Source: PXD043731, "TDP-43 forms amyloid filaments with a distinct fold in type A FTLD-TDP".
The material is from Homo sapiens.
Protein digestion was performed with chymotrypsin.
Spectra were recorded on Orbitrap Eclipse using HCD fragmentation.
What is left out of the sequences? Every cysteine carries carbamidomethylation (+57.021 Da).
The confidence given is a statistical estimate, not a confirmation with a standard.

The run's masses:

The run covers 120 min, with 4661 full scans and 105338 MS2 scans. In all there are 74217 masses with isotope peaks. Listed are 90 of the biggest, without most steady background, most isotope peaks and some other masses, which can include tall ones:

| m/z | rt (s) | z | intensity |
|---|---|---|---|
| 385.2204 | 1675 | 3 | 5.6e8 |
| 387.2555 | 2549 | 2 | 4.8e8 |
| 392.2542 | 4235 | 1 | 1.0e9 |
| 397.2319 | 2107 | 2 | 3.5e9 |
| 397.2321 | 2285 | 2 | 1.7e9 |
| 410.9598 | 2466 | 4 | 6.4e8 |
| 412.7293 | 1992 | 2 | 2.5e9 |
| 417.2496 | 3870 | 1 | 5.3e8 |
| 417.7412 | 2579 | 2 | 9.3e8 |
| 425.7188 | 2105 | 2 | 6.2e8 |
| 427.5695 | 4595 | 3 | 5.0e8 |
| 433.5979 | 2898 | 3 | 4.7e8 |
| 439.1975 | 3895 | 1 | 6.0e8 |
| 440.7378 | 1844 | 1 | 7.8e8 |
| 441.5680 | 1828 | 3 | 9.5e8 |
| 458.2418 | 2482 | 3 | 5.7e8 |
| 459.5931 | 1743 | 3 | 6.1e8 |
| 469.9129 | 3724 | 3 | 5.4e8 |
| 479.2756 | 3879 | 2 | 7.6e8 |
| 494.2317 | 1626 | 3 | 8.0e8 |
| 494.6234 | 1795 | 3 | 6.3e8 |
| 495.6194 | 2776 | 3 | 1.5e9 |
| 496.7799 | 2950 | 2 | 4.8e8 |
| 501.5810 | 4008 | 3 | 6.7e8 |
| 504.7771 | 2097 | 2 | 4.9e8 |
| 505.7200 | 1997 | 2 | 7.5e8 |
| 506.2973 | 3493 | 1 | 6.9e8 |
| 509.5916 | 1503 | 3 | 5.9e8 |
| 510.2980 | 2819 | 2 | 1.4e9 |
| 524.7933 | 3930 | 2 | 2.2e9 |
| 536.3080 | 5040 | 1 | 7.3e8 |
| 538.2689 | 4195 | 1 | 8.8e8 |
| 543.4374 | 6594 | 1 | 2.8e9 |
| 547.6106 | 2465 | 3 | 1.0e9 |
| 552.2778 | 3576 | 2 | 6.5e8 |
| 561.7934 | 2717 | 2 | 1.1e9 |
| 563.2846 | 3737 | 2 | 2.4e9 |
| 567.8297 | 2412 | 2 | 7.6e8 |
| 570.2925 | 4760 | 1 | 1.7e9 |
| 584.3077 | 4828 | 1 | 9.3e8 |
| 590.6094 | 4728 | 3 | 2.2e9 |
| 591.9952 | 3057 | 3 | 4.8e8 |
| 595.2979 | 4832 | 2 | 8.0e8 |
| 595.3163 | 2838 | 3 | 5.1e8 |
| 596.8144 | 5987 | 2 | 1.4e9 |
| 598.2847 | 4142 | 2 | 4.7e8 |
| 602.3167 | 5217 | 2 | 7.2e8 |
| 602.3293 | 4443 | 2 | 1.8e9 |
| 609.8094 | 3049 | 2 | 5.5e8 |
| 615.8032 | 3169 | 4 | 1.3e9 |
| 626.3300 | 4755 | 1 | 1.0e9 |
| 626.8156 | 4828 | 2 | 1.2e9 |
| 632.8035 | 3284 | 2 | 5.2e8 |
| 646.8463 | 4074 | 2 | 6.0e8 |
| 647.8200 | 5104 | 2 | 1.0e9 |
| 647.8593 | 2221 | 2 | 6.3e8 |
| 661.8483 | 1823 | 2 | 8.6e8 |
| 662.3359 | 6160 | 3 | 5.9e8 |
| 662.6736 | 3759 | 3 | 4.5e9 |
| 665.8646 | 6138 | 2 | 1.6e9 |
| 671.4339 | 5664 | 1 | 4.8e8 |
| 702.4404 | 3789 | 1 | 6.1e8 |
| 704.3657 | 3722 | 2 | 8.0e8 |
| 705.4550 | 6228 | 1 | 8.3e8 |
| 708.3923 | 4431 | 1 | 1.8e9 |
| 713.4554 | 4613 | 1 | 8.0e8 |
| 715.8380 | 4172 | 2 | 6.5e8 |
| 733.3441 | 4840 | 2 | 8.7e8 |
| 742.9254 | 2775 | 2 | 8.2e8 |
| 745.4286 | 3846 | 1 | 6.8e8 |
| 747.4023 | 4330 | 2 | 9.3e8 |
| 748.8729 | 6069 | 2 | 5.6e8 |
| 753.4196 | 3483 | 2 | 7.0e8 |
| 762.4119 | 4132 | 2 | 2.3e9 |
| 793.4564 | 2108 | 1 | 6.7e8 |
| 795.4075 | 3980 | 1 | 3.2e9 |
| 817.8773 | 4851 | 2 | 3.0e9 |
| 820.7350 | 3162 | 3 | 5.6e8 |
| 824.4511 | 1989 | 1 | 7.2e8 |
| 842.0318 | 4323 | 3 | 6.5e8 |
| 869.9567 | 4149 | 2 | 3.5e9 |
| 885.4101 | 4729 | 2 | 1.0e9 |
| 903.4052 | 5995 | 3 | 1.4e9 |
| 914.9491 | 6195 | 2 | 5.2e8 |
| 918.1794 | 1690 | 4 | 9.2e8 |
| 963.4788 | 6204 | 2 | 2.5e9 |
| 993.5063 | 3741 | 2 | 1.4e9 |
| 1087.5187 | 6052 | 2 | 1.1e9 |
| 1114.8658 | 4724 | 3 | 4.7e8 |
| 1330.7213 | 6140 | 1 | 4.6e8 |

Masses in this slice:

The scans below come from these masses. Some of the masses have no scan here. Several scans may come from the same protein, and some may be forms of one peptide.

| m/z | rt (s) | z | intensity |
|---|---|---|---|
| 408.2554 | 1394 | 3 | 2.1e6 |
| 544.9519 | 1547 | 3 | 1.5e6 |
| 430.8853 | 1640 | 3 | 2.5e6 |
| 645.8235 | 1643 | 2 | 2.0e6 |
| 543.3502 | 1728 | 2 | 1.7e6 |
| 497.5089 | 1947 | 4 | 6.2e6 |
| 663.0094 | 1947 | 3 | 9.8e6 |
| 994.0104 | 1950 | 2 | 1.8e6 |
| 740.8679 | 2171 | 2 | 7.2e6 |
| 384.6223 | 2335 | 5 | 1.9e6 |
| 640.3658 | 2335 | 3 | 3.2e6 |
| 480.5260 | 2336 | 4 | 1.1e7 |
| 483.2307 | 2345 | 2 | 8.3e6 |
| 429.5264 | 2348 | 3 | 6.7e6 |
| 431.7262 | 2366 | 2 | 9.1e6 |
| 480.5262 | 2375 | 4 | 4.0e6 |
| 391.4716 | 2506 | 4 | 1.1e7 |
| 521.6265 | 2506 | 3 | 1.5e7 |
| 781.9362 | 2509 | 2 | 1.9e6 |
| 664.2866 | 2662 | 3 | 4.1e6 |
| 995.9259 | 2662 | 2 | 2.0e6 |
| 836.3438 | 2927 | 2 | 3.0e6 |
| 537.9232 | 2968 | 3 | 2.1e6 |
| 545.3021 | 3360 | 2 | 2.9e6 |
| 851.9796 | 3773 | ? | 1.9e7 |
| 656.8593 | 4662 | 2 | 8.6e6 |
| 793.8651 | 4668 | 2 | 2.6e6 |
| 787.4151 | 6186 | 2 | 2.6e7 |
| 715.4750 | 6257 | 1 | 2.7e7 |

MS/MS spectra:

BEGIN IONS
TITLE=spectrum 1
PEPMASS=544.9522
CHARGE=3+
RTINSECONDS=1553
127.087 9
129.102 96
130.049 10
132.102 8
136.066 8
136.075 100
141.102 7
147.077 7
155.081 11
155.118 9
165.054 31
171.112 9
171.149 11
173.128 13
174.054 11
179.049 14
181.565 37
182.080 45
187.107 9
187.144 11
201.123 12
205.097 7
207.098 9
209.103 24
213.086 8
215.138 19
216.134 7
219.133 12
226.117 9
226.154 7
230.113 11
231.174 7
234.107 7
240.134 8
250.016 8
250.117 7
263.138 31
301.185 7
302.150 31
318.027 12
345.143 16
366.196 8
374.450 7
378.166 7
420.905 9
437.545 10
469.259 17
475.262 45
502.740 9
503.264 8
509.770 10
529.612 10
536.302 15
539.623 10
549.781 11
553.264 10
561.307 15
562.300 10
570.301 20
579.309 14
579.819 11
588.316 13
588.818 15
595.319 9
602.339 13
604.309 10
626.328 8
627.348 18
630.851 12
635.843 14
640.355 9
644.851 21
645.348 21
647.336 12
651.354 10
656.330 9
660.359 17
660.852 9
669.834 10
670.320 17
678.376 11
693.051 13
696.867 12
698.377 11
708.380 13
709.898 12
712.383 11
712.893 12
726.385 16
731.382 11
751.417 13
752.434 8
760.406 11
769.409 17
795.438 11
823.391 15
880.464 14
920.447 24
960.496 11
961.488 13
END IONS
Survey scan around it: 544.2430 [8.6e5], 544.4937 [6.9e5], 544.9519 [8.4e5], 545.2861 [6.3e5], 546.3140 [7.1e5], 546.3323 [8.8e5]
Best hit: VSRMKETQKSIYY - 0.99
Source protein: Heat shock protein HSP 90-beta (HSP90AB1, P08238)
Fragment ions: immonium Y = 136.075, y1 = 182.080, b11²⁺+i = 645.348, b11²⁺ = 644.851, y2 = 345.143, b12²⁺ = 726.385, b10²⁺+i = 588.818, b10-H2O²⁺ = 579.309, b11-H2O²⁺ = 635.843, b5 = 602.339, b10²⁺ = 588.316, b6 = 731.382, b8 = 960.496, y5-NH3 = 656.330, b2 = 187.107, b6²⁺ = 366.196

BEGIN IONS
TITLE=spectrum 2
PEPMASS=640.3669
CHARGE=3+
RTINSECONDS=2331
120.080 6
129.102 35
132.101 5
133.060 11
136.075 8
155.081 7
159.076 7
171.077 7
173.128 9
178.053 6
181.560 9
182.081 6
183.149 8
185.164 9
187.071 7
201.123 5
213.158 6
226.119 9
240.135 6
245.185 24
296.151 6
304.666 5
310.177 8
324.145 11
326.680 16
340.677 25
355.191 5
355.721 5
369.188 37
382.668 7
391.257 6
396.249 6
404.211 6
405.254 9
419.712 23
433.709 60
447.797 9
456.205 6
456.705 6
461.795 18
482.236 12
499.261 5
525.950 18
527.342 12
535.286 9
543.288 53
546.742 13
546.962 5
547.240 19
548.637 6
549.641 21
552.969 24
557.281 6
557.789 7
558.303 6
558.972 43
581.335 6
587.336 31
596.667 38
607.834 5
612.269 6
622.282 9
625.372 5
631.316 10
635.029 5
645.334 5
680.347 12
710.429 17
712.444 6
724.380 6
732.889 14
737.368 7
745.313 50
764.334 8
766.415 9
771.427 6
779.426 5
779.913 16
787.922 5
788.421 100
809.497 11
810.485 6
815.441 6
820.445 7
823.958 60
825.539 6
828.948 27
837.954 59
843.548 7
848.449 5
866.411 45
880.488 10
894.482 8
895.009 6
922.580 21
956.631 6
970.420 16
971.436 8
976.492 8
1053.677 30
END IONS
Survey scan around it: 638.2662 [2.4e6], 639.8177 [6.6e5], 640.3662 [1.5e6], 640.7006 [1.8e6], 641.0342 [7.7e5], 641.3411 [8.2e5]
Best hit: TVRADHGEPIGRGTKVIL - 0.99
Source protein: Heat shock protein HSP 90-beta (HSP90AB1, P08238)
Fragment ions: b15²⁺ = 788.421, b8²⁺ = 433.709, b16²⁺ = 837.954, b5 = 543.288, b8 = 866.411, b7²⁺ = 369.188, y10 = 1053.677, b16-H2O²⁺ = 828.948, b6²⁺ = 340.677, y2 = 245.185, b15-NH3²⁺ = 779.913, b6 = 680.347, b9²⁺ = 482.236, y10²⁺ = 527.342, a2 = 173.128, b7 = 737.368, y8 = 843.548, b14²⁺ = 724.380, y9 = 956.631, b12²⁺ = 645.334, b2 = 201.123, y1 = 132.101

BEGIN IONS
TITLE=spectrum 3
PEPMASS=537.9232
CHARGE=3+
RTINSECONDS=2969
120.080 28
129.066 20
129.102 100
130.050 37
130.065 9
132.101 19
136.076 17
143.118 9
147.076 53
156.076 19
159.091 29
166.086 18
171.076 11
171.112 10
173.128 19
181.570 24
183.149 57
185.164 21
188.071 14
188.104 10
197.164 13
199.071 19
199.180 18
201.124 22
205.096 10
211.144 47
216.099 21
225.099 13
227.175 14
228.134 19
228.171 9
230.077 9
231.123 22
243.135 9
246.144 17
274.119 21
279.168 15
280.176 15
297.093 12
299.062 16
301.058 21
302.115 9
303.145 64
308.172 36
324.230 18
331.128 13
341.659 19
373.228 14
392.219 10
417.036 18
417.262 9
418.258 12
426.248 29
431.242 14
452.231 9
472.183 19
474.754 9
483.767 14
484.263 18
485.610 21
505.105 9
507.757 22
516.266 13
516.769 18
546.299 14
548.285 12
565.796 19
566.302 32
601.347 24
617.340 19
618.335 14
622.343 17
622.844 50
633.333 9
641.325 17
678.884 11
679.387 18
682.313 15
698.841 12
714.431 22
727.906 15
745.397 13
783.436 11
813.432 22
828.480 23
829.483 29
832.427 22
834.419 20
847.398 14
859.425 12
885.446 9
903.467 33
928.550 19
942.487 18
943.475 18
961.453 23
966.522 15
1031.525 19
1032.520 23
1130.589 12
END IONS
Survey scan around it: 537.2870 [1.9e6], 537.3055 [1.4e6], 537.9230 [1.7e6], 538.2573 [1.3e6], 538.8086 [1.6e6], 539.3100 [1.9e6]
Best hit: TNDWEDHLAVKHF - 0.99
Source protein: Heat shock protein HSP 90-beta (HSP90AB1, P08238) (or a close relative)
Fragment ions: y2 = 303.145, immonium W = 159.091, y7²⁺ = 426.248, immonium F = 120.080, y5 = 601.347, y6 = 714.431, b2 = 216.099, b2-NH3 = 199.071, y1 = 166.086, y10²⁺ = 641.325, y8 = 966.522, y8²⁺ = 483.767, y3 = 431.242, b3 = 331.128, y11²⁺ = 698.841, y9²⁺ = 548.285, a2 = 188.104, y8-H2O²⁺ = 474.754

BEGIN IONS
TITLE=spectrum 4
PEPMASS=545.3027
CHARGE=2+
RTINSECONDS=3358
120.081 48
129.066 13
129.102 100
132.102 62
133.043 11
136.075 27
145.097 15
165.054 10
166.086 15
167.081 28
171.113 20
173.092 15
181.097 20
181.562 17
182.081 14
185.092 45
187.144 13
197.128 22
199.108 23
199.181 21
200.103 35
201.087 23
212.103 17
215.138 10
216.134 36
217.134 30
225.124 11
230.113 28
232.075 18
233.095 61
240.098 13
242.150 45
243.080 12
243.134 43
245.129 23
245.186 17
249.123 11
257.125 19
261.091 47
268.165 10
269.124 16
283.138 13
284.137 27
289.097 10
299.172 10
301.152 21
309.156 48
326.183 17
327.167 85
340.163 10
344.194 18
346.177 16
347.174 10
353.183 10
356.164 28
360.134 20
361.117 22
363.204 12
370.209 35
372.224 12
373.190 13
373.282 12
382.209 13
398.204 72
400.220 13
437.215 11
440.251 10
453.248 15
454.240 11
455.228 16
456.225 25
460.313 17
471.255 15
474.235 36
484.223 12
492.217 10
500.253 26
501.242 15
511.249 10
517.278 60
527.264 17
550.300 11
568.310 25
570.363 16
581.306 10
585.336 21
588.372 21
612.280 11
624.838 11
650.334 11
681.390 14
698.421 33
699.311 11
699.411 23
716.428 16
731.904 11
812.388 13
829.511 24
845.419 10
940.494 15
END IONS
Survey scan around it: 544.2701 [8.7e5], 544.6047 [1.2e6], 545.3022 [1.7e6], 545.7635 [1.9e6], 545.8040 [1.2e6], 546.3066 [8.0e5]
Best hit: EMLQQSKIL - 0.99
Source protein: Heat shock protein HSP 90-beta (HSP90AB1, P08238) (or a close relative)
Fragment ions: y1 = 132.102, a2 = 233.095, b2 = 261.091, int(LQQ) = 370.209, y6-H2O = 698.421, b3-H2O = 356.164, y7 = 829.511, y5 = 588.372, int(QSK) = 344.194, y4 = 460.313, int(QSK-H2O) = 326.183, y2 = 245.186, y6 = 716.428, y5-H2O = 570.363, a3 = 346.177, b8-H2O = 940.494, int(MLQ) = 373.190, y3 = 373.282, b4-H2O = 484.223, b2-H2O = 243.080, b6-H2O = 699.311, b5-H2O = 612.280, b7 = 845.419

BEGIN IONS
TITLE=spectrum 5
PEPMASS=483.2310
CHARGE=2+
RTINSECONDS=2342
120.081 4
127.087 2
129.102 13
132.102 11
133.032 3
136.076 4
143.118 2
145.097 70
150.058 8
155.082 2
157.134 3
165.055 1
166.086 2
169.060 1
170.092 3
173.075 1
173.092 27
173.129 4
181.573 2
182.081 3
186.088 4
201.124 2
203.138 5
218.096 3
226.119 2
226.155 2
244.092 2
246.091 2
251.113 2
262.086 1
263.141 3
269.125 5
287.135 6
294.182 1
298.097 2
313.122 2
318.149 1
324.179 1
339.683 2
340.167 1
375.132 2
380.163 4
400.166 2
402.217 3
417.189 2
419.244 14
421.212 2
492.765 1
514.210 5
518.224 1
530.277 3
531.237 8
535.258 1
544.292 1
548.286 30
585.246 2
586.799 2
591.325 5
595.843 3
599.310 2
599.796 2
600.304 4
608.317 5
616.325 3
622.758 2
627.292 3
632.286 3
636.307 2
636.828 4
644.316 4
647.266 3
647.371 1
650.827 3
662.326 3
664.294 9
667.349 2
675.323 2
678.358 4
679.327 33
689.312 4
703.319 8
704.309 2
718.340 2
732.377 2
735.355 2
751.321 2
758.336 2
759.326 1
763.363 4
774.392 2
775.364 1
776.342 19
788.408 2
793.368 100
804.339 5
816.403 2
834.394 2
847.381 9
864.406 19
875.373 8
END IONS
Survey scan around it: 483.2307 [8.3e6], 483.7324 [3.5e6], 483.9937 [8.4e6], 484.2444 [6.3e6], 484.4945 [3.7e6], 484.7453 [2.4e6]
Best hit: TANMERIM - 0.99
Source protein: Heat shock protein HSP 90-beta (HSP90AB1, P08238) (or a close relative)
Fragment ions: y6 = 793.368, a2 = 145.097, y5 = 679.327, y4 = 548.286, b2 = 173.092, y7 = 864.406, y6-NH3 = 776.342, y3 = 419.244, y7-NH3 = 847.381, y1 = 150.058, b6 = 703.319, int(NMER) = 531.237, b3 = 287.135, b3-H2O = 269.125, int(AN) = 186.088, y4-H2O = 530.277, int(NM-CO) = 218.096, y3-NH3 = 402.217, y2 = 263.141, int(NM) = 246.091, b4-H2O = 400.166, a6 = 675.323, b2-H2O = 155.082, a7 = 788.408, int(MER) = 417.189, int(NME) = 375.132, b7 = 816.403, y6-H2O = 775.364, y5²⁺ = 340.167

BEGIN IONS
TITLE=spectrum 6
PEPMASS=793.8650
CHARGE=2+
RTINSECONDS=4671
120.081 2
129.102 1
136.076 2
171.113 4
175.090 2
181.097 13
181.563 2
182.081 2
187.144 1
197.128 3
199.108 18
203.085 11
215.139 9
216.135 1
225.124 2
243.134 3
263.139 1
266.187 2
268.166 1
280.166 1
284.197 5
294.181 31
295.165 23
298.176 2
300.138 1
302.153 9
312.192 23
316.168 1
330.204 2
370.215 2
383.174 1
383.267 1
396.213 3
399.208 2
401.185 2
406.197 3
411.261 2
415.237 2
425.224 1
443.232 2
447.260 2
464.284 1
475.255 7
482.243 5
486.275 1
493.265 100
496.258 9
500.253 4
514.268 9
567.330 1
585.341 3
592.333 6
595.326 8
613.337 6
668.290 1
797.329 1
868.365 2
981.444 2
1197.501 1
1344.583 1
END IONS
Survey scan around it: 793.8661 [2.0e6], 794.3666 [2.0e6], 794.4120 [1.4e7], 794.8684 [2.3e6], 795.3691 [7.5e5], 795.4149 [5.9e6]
Best hit: ELFSELAEDKENY - 0.90
Source protein: Heat shock protein HSP 90-beta (HSP90AB1, P08238)
Fragment ions: a2 = 215.139, b2 = 243.134, y1 = 182.081, y7 = 868.365, immonium F = 120.081, b2-H2O = 225.124, immonium Y = 136.076, y8 = 981.444, y6 = 797.329, y5 = 668.290, y11 = 1344.583

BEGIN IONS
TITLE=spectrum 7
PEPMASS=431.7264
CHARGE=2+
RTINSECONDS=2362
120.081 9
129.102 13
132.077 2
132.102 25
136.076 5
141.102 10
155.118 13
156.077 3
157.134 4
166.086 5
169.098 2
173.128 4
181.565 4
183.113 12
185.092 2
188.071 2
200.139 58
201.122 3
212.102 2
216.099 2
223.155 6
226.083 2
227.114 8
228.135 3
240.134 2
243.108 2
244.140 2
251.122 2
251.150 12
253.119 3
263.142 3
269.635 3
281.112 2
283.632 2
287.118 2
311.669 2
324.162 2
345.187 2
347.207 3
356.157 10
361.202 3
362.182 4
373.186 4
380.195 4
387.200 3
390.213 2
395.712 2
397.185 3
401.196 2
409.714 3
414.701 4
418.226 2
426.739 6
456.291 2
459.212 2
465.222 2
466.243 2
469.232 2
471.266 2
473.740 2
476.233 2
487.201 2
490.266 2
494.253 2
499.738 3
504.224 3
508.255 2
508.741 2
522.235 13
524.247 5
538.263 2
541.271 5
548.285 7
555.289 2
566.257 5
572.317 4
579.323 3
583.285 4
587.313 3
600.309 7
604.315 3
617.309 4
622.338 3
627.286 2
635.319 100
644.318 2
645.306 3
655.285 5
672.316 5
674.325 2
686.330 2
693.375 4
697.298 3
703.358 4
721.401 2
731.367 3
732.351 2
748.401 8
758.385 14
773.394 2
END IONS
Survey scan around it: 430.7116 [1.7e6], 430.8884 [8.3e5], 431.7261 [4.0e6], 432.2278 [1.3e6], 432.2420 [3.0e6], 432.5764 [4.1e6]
Best hit: NISREML - 0.99
Source protein: Heat shock protein HSP 90-beta (HSP90AB1, P08238) (or a close relative)
Fragment ions: y5 = 635.319, a2 = 200.139, y1 = 132.102, int(IS-H2O) = 183.113, y6 = 748.401, b5 = 600.309, y4 = 548.285, int(IS-CO) = 173.128, a5 = 572.317, b5-NH3 = 583.285, y5-H2O = 617.309, int(SRE) = 373.186, y2 = 263.142, int(SREM) = 504.224, b2 = 228.135, int(IS) = 201.122, b4 = 471.266, int(SR) = 244.140

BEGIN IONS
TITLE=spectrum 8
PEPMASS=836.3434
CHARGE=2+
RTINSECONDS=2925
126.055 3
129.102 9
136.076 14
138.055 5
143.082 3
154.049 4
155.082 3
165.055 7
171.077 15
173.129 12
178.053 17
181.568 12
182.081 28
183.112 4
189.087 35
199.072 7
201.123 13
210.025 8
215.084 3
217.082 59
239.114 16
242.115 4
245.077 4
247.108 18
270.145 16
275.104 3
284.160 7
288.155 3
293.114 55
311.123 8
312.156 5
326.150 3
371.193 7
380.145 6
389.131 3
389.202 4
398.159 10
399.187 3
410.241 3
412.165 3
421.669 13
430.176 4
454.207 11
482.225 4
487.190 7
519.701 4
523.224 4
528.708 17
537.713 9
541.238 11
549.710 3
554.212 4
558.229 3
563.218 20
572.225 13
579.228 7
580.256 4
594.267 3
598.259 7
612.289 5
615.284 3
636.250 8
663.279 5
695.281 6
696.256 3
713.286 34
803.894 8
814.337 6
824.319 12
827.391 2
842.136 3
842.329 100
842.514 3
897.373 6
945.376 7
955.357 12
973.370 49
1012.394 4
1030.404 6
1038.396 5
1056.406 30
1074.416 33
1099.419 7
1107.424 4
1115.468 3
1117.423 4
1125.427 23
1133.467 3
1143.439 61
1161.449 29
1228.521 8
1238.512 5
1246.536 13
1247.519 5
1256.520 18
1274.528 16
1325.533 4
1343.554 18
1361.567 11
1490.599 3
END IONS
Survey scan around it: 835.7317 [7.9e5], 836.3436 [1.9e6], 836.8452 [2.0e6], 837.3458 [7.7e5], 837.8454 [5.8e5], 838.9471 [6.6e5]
Best hit: HTSQSGDEMTSLSEY - 0.99
Source protein: Heat shock protein HSP 90-beta (HSP90AB1, P08238)
Fragment ions: b8 = 842.329, b11-H2O = 1143.439, int(SE) = 217.082, y2-H2O = 293.114, b9 = 973.370, int(TS) = 189.087, b7 = 713.286, b10 = 1074.416, b10-H2O = 1056.406, b11 = 1161.449, y1 = 182.081, b13-H2O = 1343.554, b12-H2O = 1256.520, b10-H2O²⁺ = 528.708, int(SLS-H2O) = 270.145, b12 = 1274.528, b2 = 239.114, int(TS-H2O) = 171.077, immonium Y = 136.076, int(SL) = 201.123, b8²⁺ = 421.669, b11-H2O²⁺ = 572.225, a12 = 1246.536, b9-H2O = 955.357, b8-H2O = 824.319, int(SL-CO) = 173.129, b4 = 454.207, b13 = 1361.567, b5 = 541.238, y3 = 398.159, b10²⁺ = 537.713, y2 = 311.123, a9 = 945.376, b9²⁺ = 487.190, int(SE-H2O) = 199.072, b6 = 598.259, b7-H2O = 695.281, a8 = 814.337, y3-H2O = 380.145, b5-H2O = 523.224, int(SL-H2O) = 183.112, int(TSLS) = 389.202, int(DE) = 245.077, int(SLS) = 288.155, b14 = 1490.599, b7-NH3 = 696.256, int(SGDE) = 389.131, b3 = 326.150

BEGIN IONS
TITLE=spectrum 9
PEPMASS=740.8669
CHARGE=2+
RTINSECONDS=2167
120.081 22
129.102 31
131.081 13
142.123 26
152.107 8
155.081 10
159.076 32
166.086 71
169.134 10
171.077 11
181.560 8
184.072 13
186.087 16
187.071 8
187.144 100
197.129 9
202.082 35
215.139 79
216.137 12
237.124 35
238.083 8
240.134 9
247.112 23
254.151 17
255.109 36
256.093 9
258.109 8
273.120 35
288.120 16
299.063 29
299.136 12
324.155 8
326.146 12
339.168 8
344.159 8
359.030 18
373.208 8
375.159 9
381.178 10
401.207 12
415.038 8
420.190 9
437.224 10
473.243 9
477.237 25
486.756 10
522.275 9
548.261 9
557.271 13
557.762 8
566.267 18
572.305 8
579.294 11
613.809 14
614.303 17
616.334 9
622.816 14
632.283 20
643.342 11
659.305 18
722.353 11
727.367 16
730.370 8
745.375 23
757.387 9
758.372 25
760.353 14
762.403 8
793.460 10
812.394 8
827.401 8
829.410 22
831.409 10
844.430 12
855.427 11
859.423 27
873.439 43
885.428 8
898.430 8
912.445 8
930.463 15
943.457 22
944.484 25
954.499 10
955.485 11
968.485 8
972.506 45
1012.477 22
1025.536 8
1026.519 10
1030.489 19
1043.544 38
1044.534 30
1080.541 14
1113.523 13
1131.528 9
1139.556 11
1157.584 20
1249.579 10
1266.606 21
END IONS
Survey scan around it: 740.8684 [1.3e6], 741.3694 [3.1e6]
Best hit: ITGESKEQVANSAF - 0.85 or ITGETKDQVANSAF - 0.10
The evidence is split between these peptides.
Source protein: Heat shock protein HSP 90-beta (HSP90AB1, P08238) (or a close relative)
Fragment ions (top candidate): a2 = 187.144, b2 = 215.139, y1 = 166.086, b9 = 972.506, b8 = 873.439, b10 = 1043.544, int(ANS-H2O) = 255.109, int(NS) = 202.082, int(ANS) = 273.120, y2 = 237.124, int(TG) = 159.076, b7 = 745.375, immonium F = 120.081, y12 = 1266.606, b11 = 1157.584, b12-NH3²⁺ = 614.303, b3-H2O = 254.151, int(AN) = 186.087, int(TGE) = 288.120, b7-H2O = 727.367, b12-H2O²⁺ = 613.809, y10 = 1080.541, b12²⁺ = 622.816, int(NS-H2O) = 184.072, int(TG-CO) = 131.081, int(SK) = 216.137, b4 = 401.207, b9-NH3 = 955.485, b11²⁺ = 579.294, b8-H2O = 855.427, y12-NH3 = 1249.579, b9-H2O = 954.499, b10-NH3 = 1026.519, b8²⁺ = 437.224, b9²⁺ = 486.756, b10²⁺ = 522.275, b6 = 616.334, y4-H2O = 420.190, b2-H2O = 197.129, a4 = 373.208, b10-H2O = 1025.536, int(EQ) = 258.109, y3 = 324.155, int(ANSA) = 344.159, int(GE) = 187.071

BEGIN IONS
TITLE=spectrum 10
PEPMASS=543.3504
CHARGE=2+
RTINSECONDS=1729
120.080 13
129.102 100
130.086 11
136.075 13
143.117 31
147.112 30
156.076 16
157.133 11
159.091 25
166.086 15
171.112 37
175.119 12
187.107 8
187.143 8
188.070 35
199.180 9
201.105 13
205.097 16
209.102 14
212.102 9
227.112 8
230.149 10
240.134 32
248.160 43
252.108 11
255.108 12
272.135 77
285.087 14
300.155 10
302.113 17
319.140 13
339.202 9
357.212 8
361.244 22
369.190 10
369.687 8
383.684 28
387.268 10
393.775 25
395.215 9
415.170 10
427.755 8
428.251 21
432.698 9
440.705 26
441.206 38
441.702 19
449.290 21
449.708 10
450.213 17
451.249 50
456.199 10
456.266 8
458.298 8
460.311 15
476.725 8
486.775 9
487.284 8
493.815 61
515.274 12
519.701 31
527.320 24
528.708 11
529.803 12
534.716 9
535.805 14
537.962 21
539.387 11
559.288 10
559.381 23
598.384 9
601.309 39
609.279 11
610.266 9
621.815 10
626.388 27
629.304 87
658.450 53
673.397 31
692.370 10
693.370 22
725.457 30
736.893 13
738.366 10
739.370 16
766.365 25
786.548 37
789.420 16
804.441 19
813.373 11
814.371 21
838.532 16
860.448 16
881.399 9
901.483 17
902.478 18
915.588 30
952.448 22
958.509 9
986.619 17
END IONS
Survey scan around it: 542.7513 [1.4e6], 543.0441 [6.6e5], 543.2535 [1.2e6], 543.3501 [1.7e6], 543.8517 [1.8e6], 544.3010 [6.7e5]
Best hit: VAEKVVVITK - 0.99
Source protein: Heat shock protein HSP 90-beta (HSP90AB1, P08238)
Fragment ions: y1-H2O = 129.102, y9²⁺ = 493.815, y6 = 658.450, y2 = 248.160, b2 = 171.112, y7 = 786.548, a2 = 143.117, b7 = 725.457, y8 = 915.588, y1 = 147.112, b6 = 626.388, y7²⁺ = 393.775, b5 = 527.320, y5 = 559.381, y3 = 361.244, y8-H2O²⁺ = 449.290, b4 = 428.251, y9 = 986.619, b8 = 838.532, y4 = 460.311, y1-NH3 = 130.086, b3 = 300.155, y2-H2O = 230.149, int(EKV-H2O) = 339.202, y8²⁺ = 458.298, int(EKV) = 357.212

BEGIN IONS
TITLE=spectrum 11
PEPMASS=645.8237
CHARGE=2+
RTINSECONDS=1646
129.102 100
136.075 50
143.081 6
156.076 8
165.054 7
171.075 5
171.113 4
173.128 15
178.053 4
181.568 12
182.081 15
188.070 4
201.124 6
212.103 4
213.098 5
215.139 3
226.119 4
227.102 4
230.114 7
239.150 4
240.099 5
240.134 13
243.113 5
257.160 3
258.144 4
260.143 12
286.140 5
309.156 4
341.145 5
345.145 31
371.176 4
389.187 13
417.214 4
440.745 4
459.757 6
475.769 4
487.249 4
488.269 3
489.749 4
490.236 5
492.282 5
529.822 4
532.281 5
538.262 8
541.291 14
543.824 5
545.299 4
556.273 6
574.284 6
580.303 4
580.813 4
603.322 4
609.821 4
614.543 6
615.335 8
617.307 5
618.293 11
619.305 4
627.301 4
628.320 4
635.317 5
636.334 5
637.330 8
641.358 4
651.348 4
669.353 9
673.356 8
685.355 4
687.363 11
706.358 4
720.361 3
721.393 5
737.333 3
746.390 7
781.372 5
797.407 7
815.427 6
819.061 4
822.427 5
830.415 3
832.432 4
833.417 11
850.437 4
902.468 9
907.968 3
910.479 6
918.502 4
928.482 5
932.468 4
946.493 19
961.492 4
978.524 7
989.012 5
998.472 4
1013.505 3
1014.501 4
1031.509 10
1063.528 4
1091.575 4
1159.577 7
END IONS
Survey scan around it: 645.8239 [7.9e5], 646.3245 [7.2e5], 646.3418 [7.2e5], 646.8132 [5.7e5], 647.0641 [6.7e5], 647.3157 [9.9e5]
Against scan 1, this peptide measures about 342.20 Da lighter. The peaks in common include that scan's y1 and y2. Moved by the same mass, divided by the ion's charge: that scan's b5 to 260.143 (b2 here), b6 to 389.187 (b3 here), b8 to 618.293 (b5 here), b10²⁺ to 417.214 (b7²⁺ here).
Best hit: MKETQKSIYY - 0.99
Source protein: Heat shock protein HSP 90-beta (HSP90AB1, P08238)
Fragment ions: immonium Y = 136.075, y2 = 345.145, b8 = 946.493, y1 = 182.081, b3 = 389.187, b2 = 260.143, b5 = 618.293, b7 = 833.417, y8 = 1031.509, y7 = 902.468, y5 = 673.356, b6 = 746.390, b8-H2O = 928.482, b4 = 490.236, int(KSIY) = 492.282, b2-NH3 = 243.113, int(KETQ) = 487.249, b7²⁺ = 417.214, b3-H2O = 371.176, y9²⁺ = 580.303, b9-H2O = 1091.575, y8-H2O+i = 1014.501, y8-H2O = 1013.505

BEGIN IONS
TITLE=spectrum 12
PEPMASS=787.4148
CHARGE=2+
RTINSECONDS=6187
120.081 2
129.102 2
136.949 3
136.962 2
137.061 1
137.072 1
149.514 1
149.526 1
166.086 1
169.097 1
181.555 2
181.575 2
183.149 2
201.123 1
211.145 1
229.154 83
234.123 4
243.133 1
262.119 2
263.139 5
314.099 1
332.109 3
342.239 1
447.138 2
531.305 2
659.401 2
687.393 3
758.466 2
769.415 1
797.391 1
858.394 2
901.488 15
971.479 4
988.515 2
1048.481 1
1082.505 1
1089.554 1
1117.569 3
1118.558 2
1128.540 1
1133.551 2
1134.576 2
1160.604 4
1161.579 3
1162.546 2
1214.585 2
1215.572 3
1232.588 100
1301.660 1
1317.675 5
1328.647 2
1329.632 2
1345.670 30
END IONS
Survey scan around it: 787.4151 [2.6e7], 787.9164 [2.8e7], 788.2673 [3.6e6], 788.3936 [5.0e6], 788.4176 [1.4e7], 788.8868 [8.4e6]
Best hit: NFIRGVVDSEDLPL - 0.99
Source protein: Heat shock protein HSP 90-beta (HSP90AB1, P08238) (or a close relative)
Fragment ions: b11 = 1232.588, y2 = 229.154, b12 = 1345.670, b8 = 901.488, a12 = 1317.675, a2 = 234.123, b6 = 687.393, b11-NH3 = 1215.572, b10 = 1117.569, int(DSE) = 332.109, int(DSED) = 447.138, b11-H2O = 1214.585, b9 = 988.515, immonium F = 120.081, a6 = 659.401, b2 = 262.119, b4 = 531.305, b12-NH3 = 1328.647, int(DSE-H2O) = 314.099, y3 = 342.239, y2-H2O = 211.145

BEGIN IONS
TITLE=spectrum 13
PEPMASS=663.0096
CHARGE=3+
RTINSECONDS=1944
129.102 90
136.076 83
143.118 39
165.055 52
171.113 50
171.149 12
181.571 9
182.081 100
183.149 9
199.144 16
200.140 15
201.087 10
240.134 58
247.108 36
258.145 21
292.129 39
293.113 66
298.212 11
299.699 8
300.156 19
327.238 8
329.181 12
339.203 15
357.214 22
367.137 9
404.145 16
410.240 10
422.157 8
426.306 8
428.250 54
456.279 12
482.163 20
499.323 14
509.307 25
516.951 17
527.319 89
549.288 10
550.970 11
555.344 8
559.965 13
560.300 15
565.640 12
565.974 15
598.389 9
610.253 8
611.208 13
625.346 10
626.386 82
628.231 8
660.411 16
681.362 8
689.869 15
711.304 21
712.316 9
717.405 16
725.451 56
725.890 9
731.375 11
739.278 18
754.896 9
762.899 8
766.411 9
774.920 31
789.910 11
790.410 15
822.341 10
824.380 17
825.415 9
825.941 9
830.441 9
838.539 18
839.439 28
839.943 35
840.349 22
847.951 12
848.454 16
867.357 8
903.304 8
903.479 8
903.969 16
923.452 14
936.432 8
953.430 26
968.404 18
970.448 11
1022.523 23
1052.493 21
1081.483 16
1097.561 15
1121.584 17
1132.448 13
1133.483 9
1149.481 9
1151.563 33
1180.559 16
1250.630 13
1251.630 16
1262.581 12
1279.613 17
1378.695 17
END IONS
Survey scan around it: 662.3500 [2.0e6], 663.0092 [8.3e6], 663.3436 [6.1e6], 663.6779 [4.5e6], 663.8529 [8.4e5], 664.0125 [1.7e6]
Compared with scan 10, the neutral mass is about 901.32 Da heavier. Shared peaks include scan 10's b2, b3, b4, b5, b6, b7 and b8. Moved by the same mass: that scan's y2 to 1149.481 (y9 here).
Best hit: VAEKVVVITKHNDDEQY - 0.99
Source protein: Heat shock protein HSP 90-beta (HSP90AB1, P08238)
Fragment ions: y1 = 182.081, b5 = 527.319, immonium Y = 136.076, b6 = 626.386, y2-NH3 = 293.113, b7 = 725.451, b4 = 428.250, b2 = 171.113, y2-H2O = 292.129, a2 = 143.118, b15²⁺+i = 839.943, b14²⁺ = 774.920, b15²⁺ = 839.439, b5-H2O = 509.307, int(EKV) = 357.214, int(HNDD) = 482.163, b3 = 300.156, b8 = 838.539, b13²⁺ = 717.405, int(EKV-H2O) = 339.203, a5 = 499.323, y9-NH3 = 1132.448, int(AEK) = 329.181, int(EKVV) = 456.279, int(VVV) = 298.212, b4-H2O = 410.240, a6 = 598.389, b15-H2O²⁺ = 830.441, y9 = 1149.481, int(HND) = 367.137, b14-NH3²⁺ = 766.411, y3-NH3 = 422.157, b16²⁺ = 903.479, int(KVV) = 327.238, int(KVVV) = 426.306, y7-NH3 = 903.304

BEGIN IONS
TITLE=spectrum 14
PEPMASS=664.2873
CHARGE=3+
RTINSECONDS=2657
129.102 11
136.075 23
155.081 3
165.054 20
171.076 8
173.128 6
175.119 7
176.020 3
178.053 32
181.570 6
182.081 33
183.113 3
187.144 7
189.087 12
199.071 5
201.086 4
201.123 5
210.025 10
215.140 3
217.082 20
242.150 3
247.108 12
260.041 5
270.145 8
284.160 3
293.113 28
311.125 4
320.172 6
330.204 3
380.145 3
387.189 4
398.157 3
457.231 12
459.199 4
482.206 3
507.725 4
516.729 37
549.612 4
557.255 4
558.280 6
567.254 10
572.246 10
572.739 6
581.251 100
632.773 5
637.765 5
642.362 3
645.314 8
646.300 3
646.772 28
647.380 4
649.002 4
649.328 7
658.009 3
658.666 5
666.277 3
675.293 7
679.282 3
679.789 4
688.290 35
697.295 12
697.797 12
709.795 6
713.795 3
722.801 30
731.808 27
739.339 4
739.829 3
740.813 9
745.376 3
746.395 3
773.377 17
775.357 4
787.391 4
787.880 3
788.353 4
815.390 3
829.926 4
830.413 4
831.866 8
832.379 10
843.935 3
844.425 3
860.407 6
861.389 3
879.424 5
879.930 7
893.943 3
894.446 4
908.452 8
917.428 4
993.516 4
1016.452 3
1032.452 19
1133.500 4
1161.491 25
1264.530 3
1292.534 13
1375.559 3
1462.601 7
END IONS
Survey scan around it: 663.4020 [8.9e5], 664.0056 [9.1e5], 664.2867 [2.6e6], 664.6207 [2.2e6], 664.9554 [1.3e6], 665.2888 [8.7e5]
Compared with scan 8, the neutral mass is about 319.17 Da heavier. Shared peaks include scan 8's y1, y2 and y3. Moved by the same mass: that scan's b2 to 558.280 (b4 here), b3 to 645.314 (b5 here), b4 to 773.377 (b6 here), b5 to 860.407 (b7 here), b6 to 917.428 (b8 here).
Best hit: RYHTSQSGDEMTSLSEY - 0.99
Source protein: Heat shock protein HSP 90-beta (HSP90AB1, P08238)
Fragment ions: b10²⁺ = 581.251, b9²⁺ = 516.729, b12-H2O²⁺ = 688.290, y1 = 182.081, b11²⁺ = 646.772, y2-H2O = 293.113, b13-H2O²⁺ = 731.808, b10 = 1161.491, immonium Y = 136.075, int(SE) = 217.082, b9 = 1032.452, b6 = 773.377, b11 = 1292.534, b3 = 457.231, b12²⁺+i = 697.797, int(TS) = 189.087, b12²⁺ = 697.295, b10-H2O²⁺ = 572.246, b13²⁺ = 740.813, int(TS-H2O) = 171.076, b5 = 645.314, b15-H2O²⁺ = 831.866, b13-H2O = 1462.601, b4 = 558.280, int(SL-CO) = 173.128, b7 = 860.407, b10-NH3²⁺ = 572.739, b2 = 320.172, int(SL) = 201.123, b11-H2O²⁺ = 637.765, int(SE-H2O) = 199.071, b14-H2O²⁺ = 788.353, b8 = 917.428, b6²⁺ = 387.189, a10 = 1133.500, y2 = 311.125, b9-H2O²⁺ = 507.725, y3-H2O = 380.145, a6 = 745.376, int(SL-H2O) = 183.113, y3 = 398.157

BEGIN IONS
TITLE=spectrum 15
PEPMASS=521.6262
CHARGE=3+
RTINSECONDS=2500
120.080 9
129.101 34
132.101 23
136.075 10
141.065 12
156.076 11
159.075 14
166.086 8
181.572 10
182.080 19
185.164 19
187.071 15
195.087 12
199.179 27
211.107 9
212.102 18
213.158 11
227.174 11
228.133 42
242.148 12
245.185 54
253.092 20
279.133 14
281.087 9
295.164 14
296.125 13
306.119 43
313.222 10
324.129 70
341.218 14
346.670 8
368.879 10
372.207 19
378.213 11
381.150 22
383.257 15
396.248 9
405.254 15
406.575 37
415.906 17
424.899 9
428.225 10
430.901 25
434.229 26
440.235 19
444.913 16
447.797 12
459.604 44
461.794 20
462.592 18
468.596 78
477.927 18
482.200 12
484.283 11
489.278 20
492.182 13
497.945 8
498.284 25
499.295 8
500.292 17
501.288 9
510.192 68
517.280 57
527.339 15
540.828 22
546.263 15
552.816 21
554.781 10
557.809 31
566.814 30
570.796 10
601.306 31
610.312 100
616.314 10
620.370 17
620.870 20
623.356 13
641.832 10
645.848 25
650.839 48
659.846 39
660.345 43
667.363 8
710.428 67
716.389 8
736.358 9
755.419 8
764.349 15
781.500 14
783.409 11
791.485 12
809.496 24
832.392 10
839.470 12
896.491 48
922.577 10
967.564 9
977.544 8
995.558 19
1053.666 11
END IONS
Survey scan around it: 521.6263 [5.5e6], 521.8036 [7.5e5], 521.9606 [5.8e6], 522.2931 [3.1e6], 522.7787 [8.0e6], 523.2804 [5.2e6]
Compared with scan 2, the neutral mass is about 356.22 Da lighter. The peaks in common include scan 2's y1, y2, y10 and y10²⁺. Shifted by that mass, divided by the ion's charge: that scan's b5 to 187.071 (b2 here), b6 to 324.129 (b3 here), b7 to 381.150 (b4 here), b8 to 510.192 (b5 here), b14²⁺ to 546.263 (b11²⁺ here).
Best hit: ADHGEPIGRGTKVIL - 0.99
Source protein: Heat shock protein HSP 90-beta (HSP90AB1, P08238) (or a close relative)
Fragment ions: b12²⁺ = 610.312, b3 = 324.129, b5 = 510.192, y2 = 245.185, b13-H2O²⁺ = 650.839, y13³⁺ = 459.604, b3-H2O = 306.119, b13²⁺+i = 660.345, b13²⁺ = 659.846, b12-H2O²⁺ = 601.306, y1 = 132.101, b4 = 381.150, y12²⁺+i = 620.870, y12²⁺ = 620.370, y10²⁺ = 527.339, b2 = 187.071, b11²⁺ = 546.263, a2 = 159.075, b5-H2O = 492.182, a5 = 482.200, y10 = 1053.666, y2-H2O = 227.174, y14³⁺ = 497.945, b14²⁺ = 716.389

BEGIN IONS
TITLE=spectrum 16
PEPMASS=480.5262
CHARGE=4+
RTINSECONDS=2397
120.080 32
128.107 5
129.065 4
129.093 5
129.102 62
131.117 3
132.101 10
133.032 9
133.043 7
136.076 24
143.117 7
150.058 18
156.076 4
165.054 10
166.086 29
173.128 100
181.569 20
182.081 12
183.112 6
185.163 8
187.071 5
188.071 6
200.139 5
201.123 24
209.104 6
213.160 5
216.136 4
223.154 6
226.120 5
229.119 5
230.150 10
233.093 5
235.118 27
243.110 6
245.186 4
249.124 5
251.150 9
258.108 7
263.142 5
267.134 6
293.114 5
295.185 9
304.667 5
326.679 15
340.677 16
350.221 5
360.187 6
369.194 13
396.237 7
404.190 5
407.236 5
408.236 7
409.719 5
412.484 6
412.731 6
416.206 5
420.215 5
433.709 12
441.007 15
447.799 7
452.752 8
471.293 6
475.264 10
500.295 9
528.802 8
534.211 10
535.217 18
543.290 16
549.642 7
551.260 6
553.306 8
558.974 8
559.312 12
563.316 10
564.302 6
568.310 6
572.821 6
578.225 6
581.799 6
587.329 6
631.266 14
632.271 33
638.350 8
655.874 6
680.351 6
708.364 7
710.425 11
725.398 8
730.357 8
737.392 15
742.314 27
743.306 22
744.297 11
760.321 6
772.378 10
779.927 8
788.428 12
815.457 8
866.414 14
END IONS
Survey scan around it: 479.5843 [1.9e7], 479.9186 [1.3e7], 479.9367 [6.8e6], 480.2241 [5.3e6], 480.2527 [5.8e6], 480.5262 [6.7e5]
The same neutral mass as scan 2, at another charge. Shared peaks include that scan's b6, b6²⁺, b7²⁺, b8, b8²⁺, b15²⁺, y1 and y2.
Best hit: TVRADHGEPIGRGTKVIL - 0.90
Source protein: Heat shock protein HSP 90-beta (HSP90AB1, P08238)
Fragment ions: a2 = 173.128, b2 = 201.123, b6²⁺ = 340.677, b5 = 543.290, b8 = 866.414, b7²⁺ = 369.194, b16³⁺+i = 559.312, b8²⁺ = 433.709, b15²⁺ = 788.428, y1 = 132.101, b16³⁺ = 558.974, b6 = 680.351, b7-H2O²⁺ = 360.187, b2-H2O = 183.112, b5-H2O²⁺ = 263.142, y2 = 245.186

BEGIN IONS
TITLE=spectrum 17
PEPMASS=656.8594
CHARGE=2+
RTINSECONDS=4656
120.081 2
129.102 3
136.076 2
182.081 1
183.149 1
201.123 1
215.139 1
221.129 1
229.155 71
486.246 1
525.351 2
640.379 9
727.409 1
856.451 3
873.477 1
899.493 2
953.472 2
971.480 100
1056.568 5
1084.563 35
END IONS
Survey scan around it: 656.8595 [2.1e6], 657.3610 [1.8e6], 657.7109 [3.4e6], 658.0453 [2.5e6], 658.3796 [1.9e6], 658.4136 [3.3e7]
Best hit: IRGVVDSEDLPL - 0.50 or IRGVVDSEDIPL - 0.50
I/L variants: identical fragment masses.
Source protein: Heat shock protein HSP 90-beta (HSP90AB1, P08238) (or a close relative)
Fragment ions (top candidate): b9 = 971.480, y2 = 229.155, b10 = 1084.563, b6 = 640.379, a10 = 1056.568, b8 = 856.451, b5 = 525.351, b9-H2O = 953.472, b7 = 727.409, b9²⁺ = 486.246

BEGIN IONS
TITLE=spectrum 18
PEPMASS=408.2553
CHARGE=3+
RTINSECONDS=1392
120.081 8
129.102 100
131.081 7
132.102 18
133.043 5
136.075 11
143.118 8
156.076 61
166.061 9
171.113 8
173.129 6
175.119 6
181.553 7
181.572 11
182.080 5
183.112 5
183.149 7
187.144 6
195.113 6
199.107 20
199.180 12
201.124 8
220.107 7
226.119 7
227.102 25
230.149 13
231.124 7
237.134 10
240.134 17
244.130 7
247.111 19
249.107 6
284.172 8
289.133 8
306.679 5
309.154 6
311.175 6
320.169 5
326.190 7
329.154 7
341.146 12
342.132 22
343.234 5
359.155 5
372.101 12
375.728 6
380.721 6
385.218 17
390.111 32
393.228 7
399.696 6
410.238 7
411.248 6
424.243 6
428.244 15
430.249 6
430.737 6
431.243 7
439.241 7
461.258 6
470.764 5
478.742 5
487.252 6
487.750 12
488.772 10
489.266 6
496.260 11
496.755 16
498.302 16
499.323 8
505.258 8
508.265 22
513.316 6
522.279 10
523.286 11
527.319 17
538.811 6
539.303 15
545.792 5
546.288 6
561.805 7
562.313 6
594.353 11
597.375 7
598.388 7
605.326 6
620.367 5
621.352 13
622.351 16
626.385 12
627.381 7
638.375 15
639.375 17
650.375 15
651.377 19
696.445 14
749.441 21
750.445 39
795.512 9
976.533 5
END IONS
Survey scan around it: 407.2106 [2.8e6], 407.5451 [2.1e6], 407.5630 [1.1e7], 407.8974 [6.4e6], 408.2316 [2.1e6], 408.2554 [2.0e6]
Against scan 10, this peptide measures about 137.06 Da heavier. The peaks in common include scan 10's b2, b4, b5 and b6. Shifted by that mass: that scan's y1 to 284.172 (y2 here), y2 to 385.218 (y3 here), y3 to 498.302 (y4 here), y4 to 597.375 (y5 here), y5 to 696.445 (y6 here).
Best hit: VAEKVVVITKH - 0.99
Source protein: Heat shock protein HSP 90-beta (HSP90AB1, P08238)
Fragment ions: y1 = 156.076, b5 = 527.319, y3 = 385.218, y4 = 498.302, b4 = 428.244, y6 = 696.445, b6 = 626.385, y7 = 795.512, b2 = 171.113, a2 = 143.118, a5 = 499.323, y2 = 284.172, y5 = 597.375, b4-H2O = 410.238, a6 = 598.388

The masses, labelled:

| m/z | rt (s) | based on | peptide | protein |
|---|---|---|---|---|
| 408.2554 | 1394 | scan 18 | VAEKVVVITKH | HSP90AB1 |
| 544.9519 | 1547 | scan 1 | VSRMKETQKSIYY | HSP90AB1 |
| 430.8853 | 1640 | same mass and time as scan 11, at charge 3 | MKETQKSIYY | HSP90AB1 |
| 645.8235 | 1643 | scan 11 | MKETQKSIYY | HSP90AB1 |
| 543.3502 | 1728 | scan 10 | VAEKVVVITK | HSP90AB1 |
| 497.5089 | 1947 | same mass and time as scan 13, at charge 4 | VAEKVVVITKHNDDEQY | HSP90AB1 |
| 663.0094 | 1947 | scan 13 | VAEKVVVITKHNDDEQY | HSP90AB1 |
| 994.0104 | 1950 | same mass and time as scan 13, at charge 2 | VAEKVVVITKHNDDEQY | HSP90AB1 |
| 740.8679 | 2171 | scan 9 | ITGESKEQVANSAF | HSP90AB1 (or a close relative) |
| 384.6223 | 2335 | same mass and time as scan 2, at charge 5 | TVRADHGEPIGRGTKVIL | HSP90AB1 |
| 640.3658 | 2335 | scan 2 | TVRADHGEPIGRGTKVIL | HSP90AB1 |
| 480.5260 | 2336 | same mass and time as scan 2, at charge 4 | TVRADHGEPIGRGTKVIL | HSP90AB1 |
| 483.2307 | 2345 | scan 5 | TANMERIM | HSP90AB1 (or a close relative) |
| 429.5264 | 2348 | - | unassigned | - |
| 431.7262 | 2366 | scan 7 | NISREML | HSP90AB1 (or a close relative) |
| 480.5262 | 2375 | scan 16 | TVRADHGEPIGRGTKVIL | HSP90AB1 |
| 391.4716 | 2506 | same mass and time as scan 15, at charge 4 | ADHGEPIGRGTKVIL | HSP90AB1 (or a close relative) |
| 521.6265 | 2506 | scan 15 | ADHGEPIGRGTKVIL | HSP90AB1 (or a close relative) |
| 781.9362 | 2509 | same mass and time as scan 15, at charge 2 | ADHGEPIGRGTKVIL | HSP90AB1 (or a close relative) |
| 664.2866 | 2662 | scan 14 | RYHTSQSGDEMTSLSEY | HSP90AB1 |
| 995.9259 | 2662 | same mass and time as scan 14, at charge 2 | RYHTSQSGDEMTSLSEY | HSP90AB1 |
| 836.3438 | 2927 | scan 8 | HTSQSGDEMTSLSEY | HSP90AB1 |
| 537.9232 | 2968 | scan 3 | TNDWEDHLAVKHF | HSP90AB1 (or a close relative) |
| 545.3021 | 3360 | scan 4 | EMLQQSKIL | HSP90AB1 (or a close relative) |
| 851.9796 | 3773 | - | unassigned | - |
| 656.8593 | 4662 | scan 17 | IRGVVDSEDLPL (I or L uncertain) | HSP90AB1 (or a close relative) |
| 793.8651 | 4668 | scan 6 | ELFSELAEDKENY | HSP90AB1 |
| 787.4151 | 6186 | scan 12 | NFIRGVVDSEDLPL | HSP90AB1 (or a close relative) |
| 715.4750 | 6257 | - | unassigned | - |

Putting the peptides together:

- Scans 1, 2, 3, 4, 5, 6, 7, 8, 9, 10, 11, 12, 13, 14, 15, 16, 17 and 18: 17 peptides of Heat shock protein HSP 90-beta (HSP90AB1, P08238). These scans cover residues 139-155, 166-183, 309-321, 375-401, 414-426, 456-499 and 599-606 of its 724 residues. 8 of the peptides could also come from a close relative.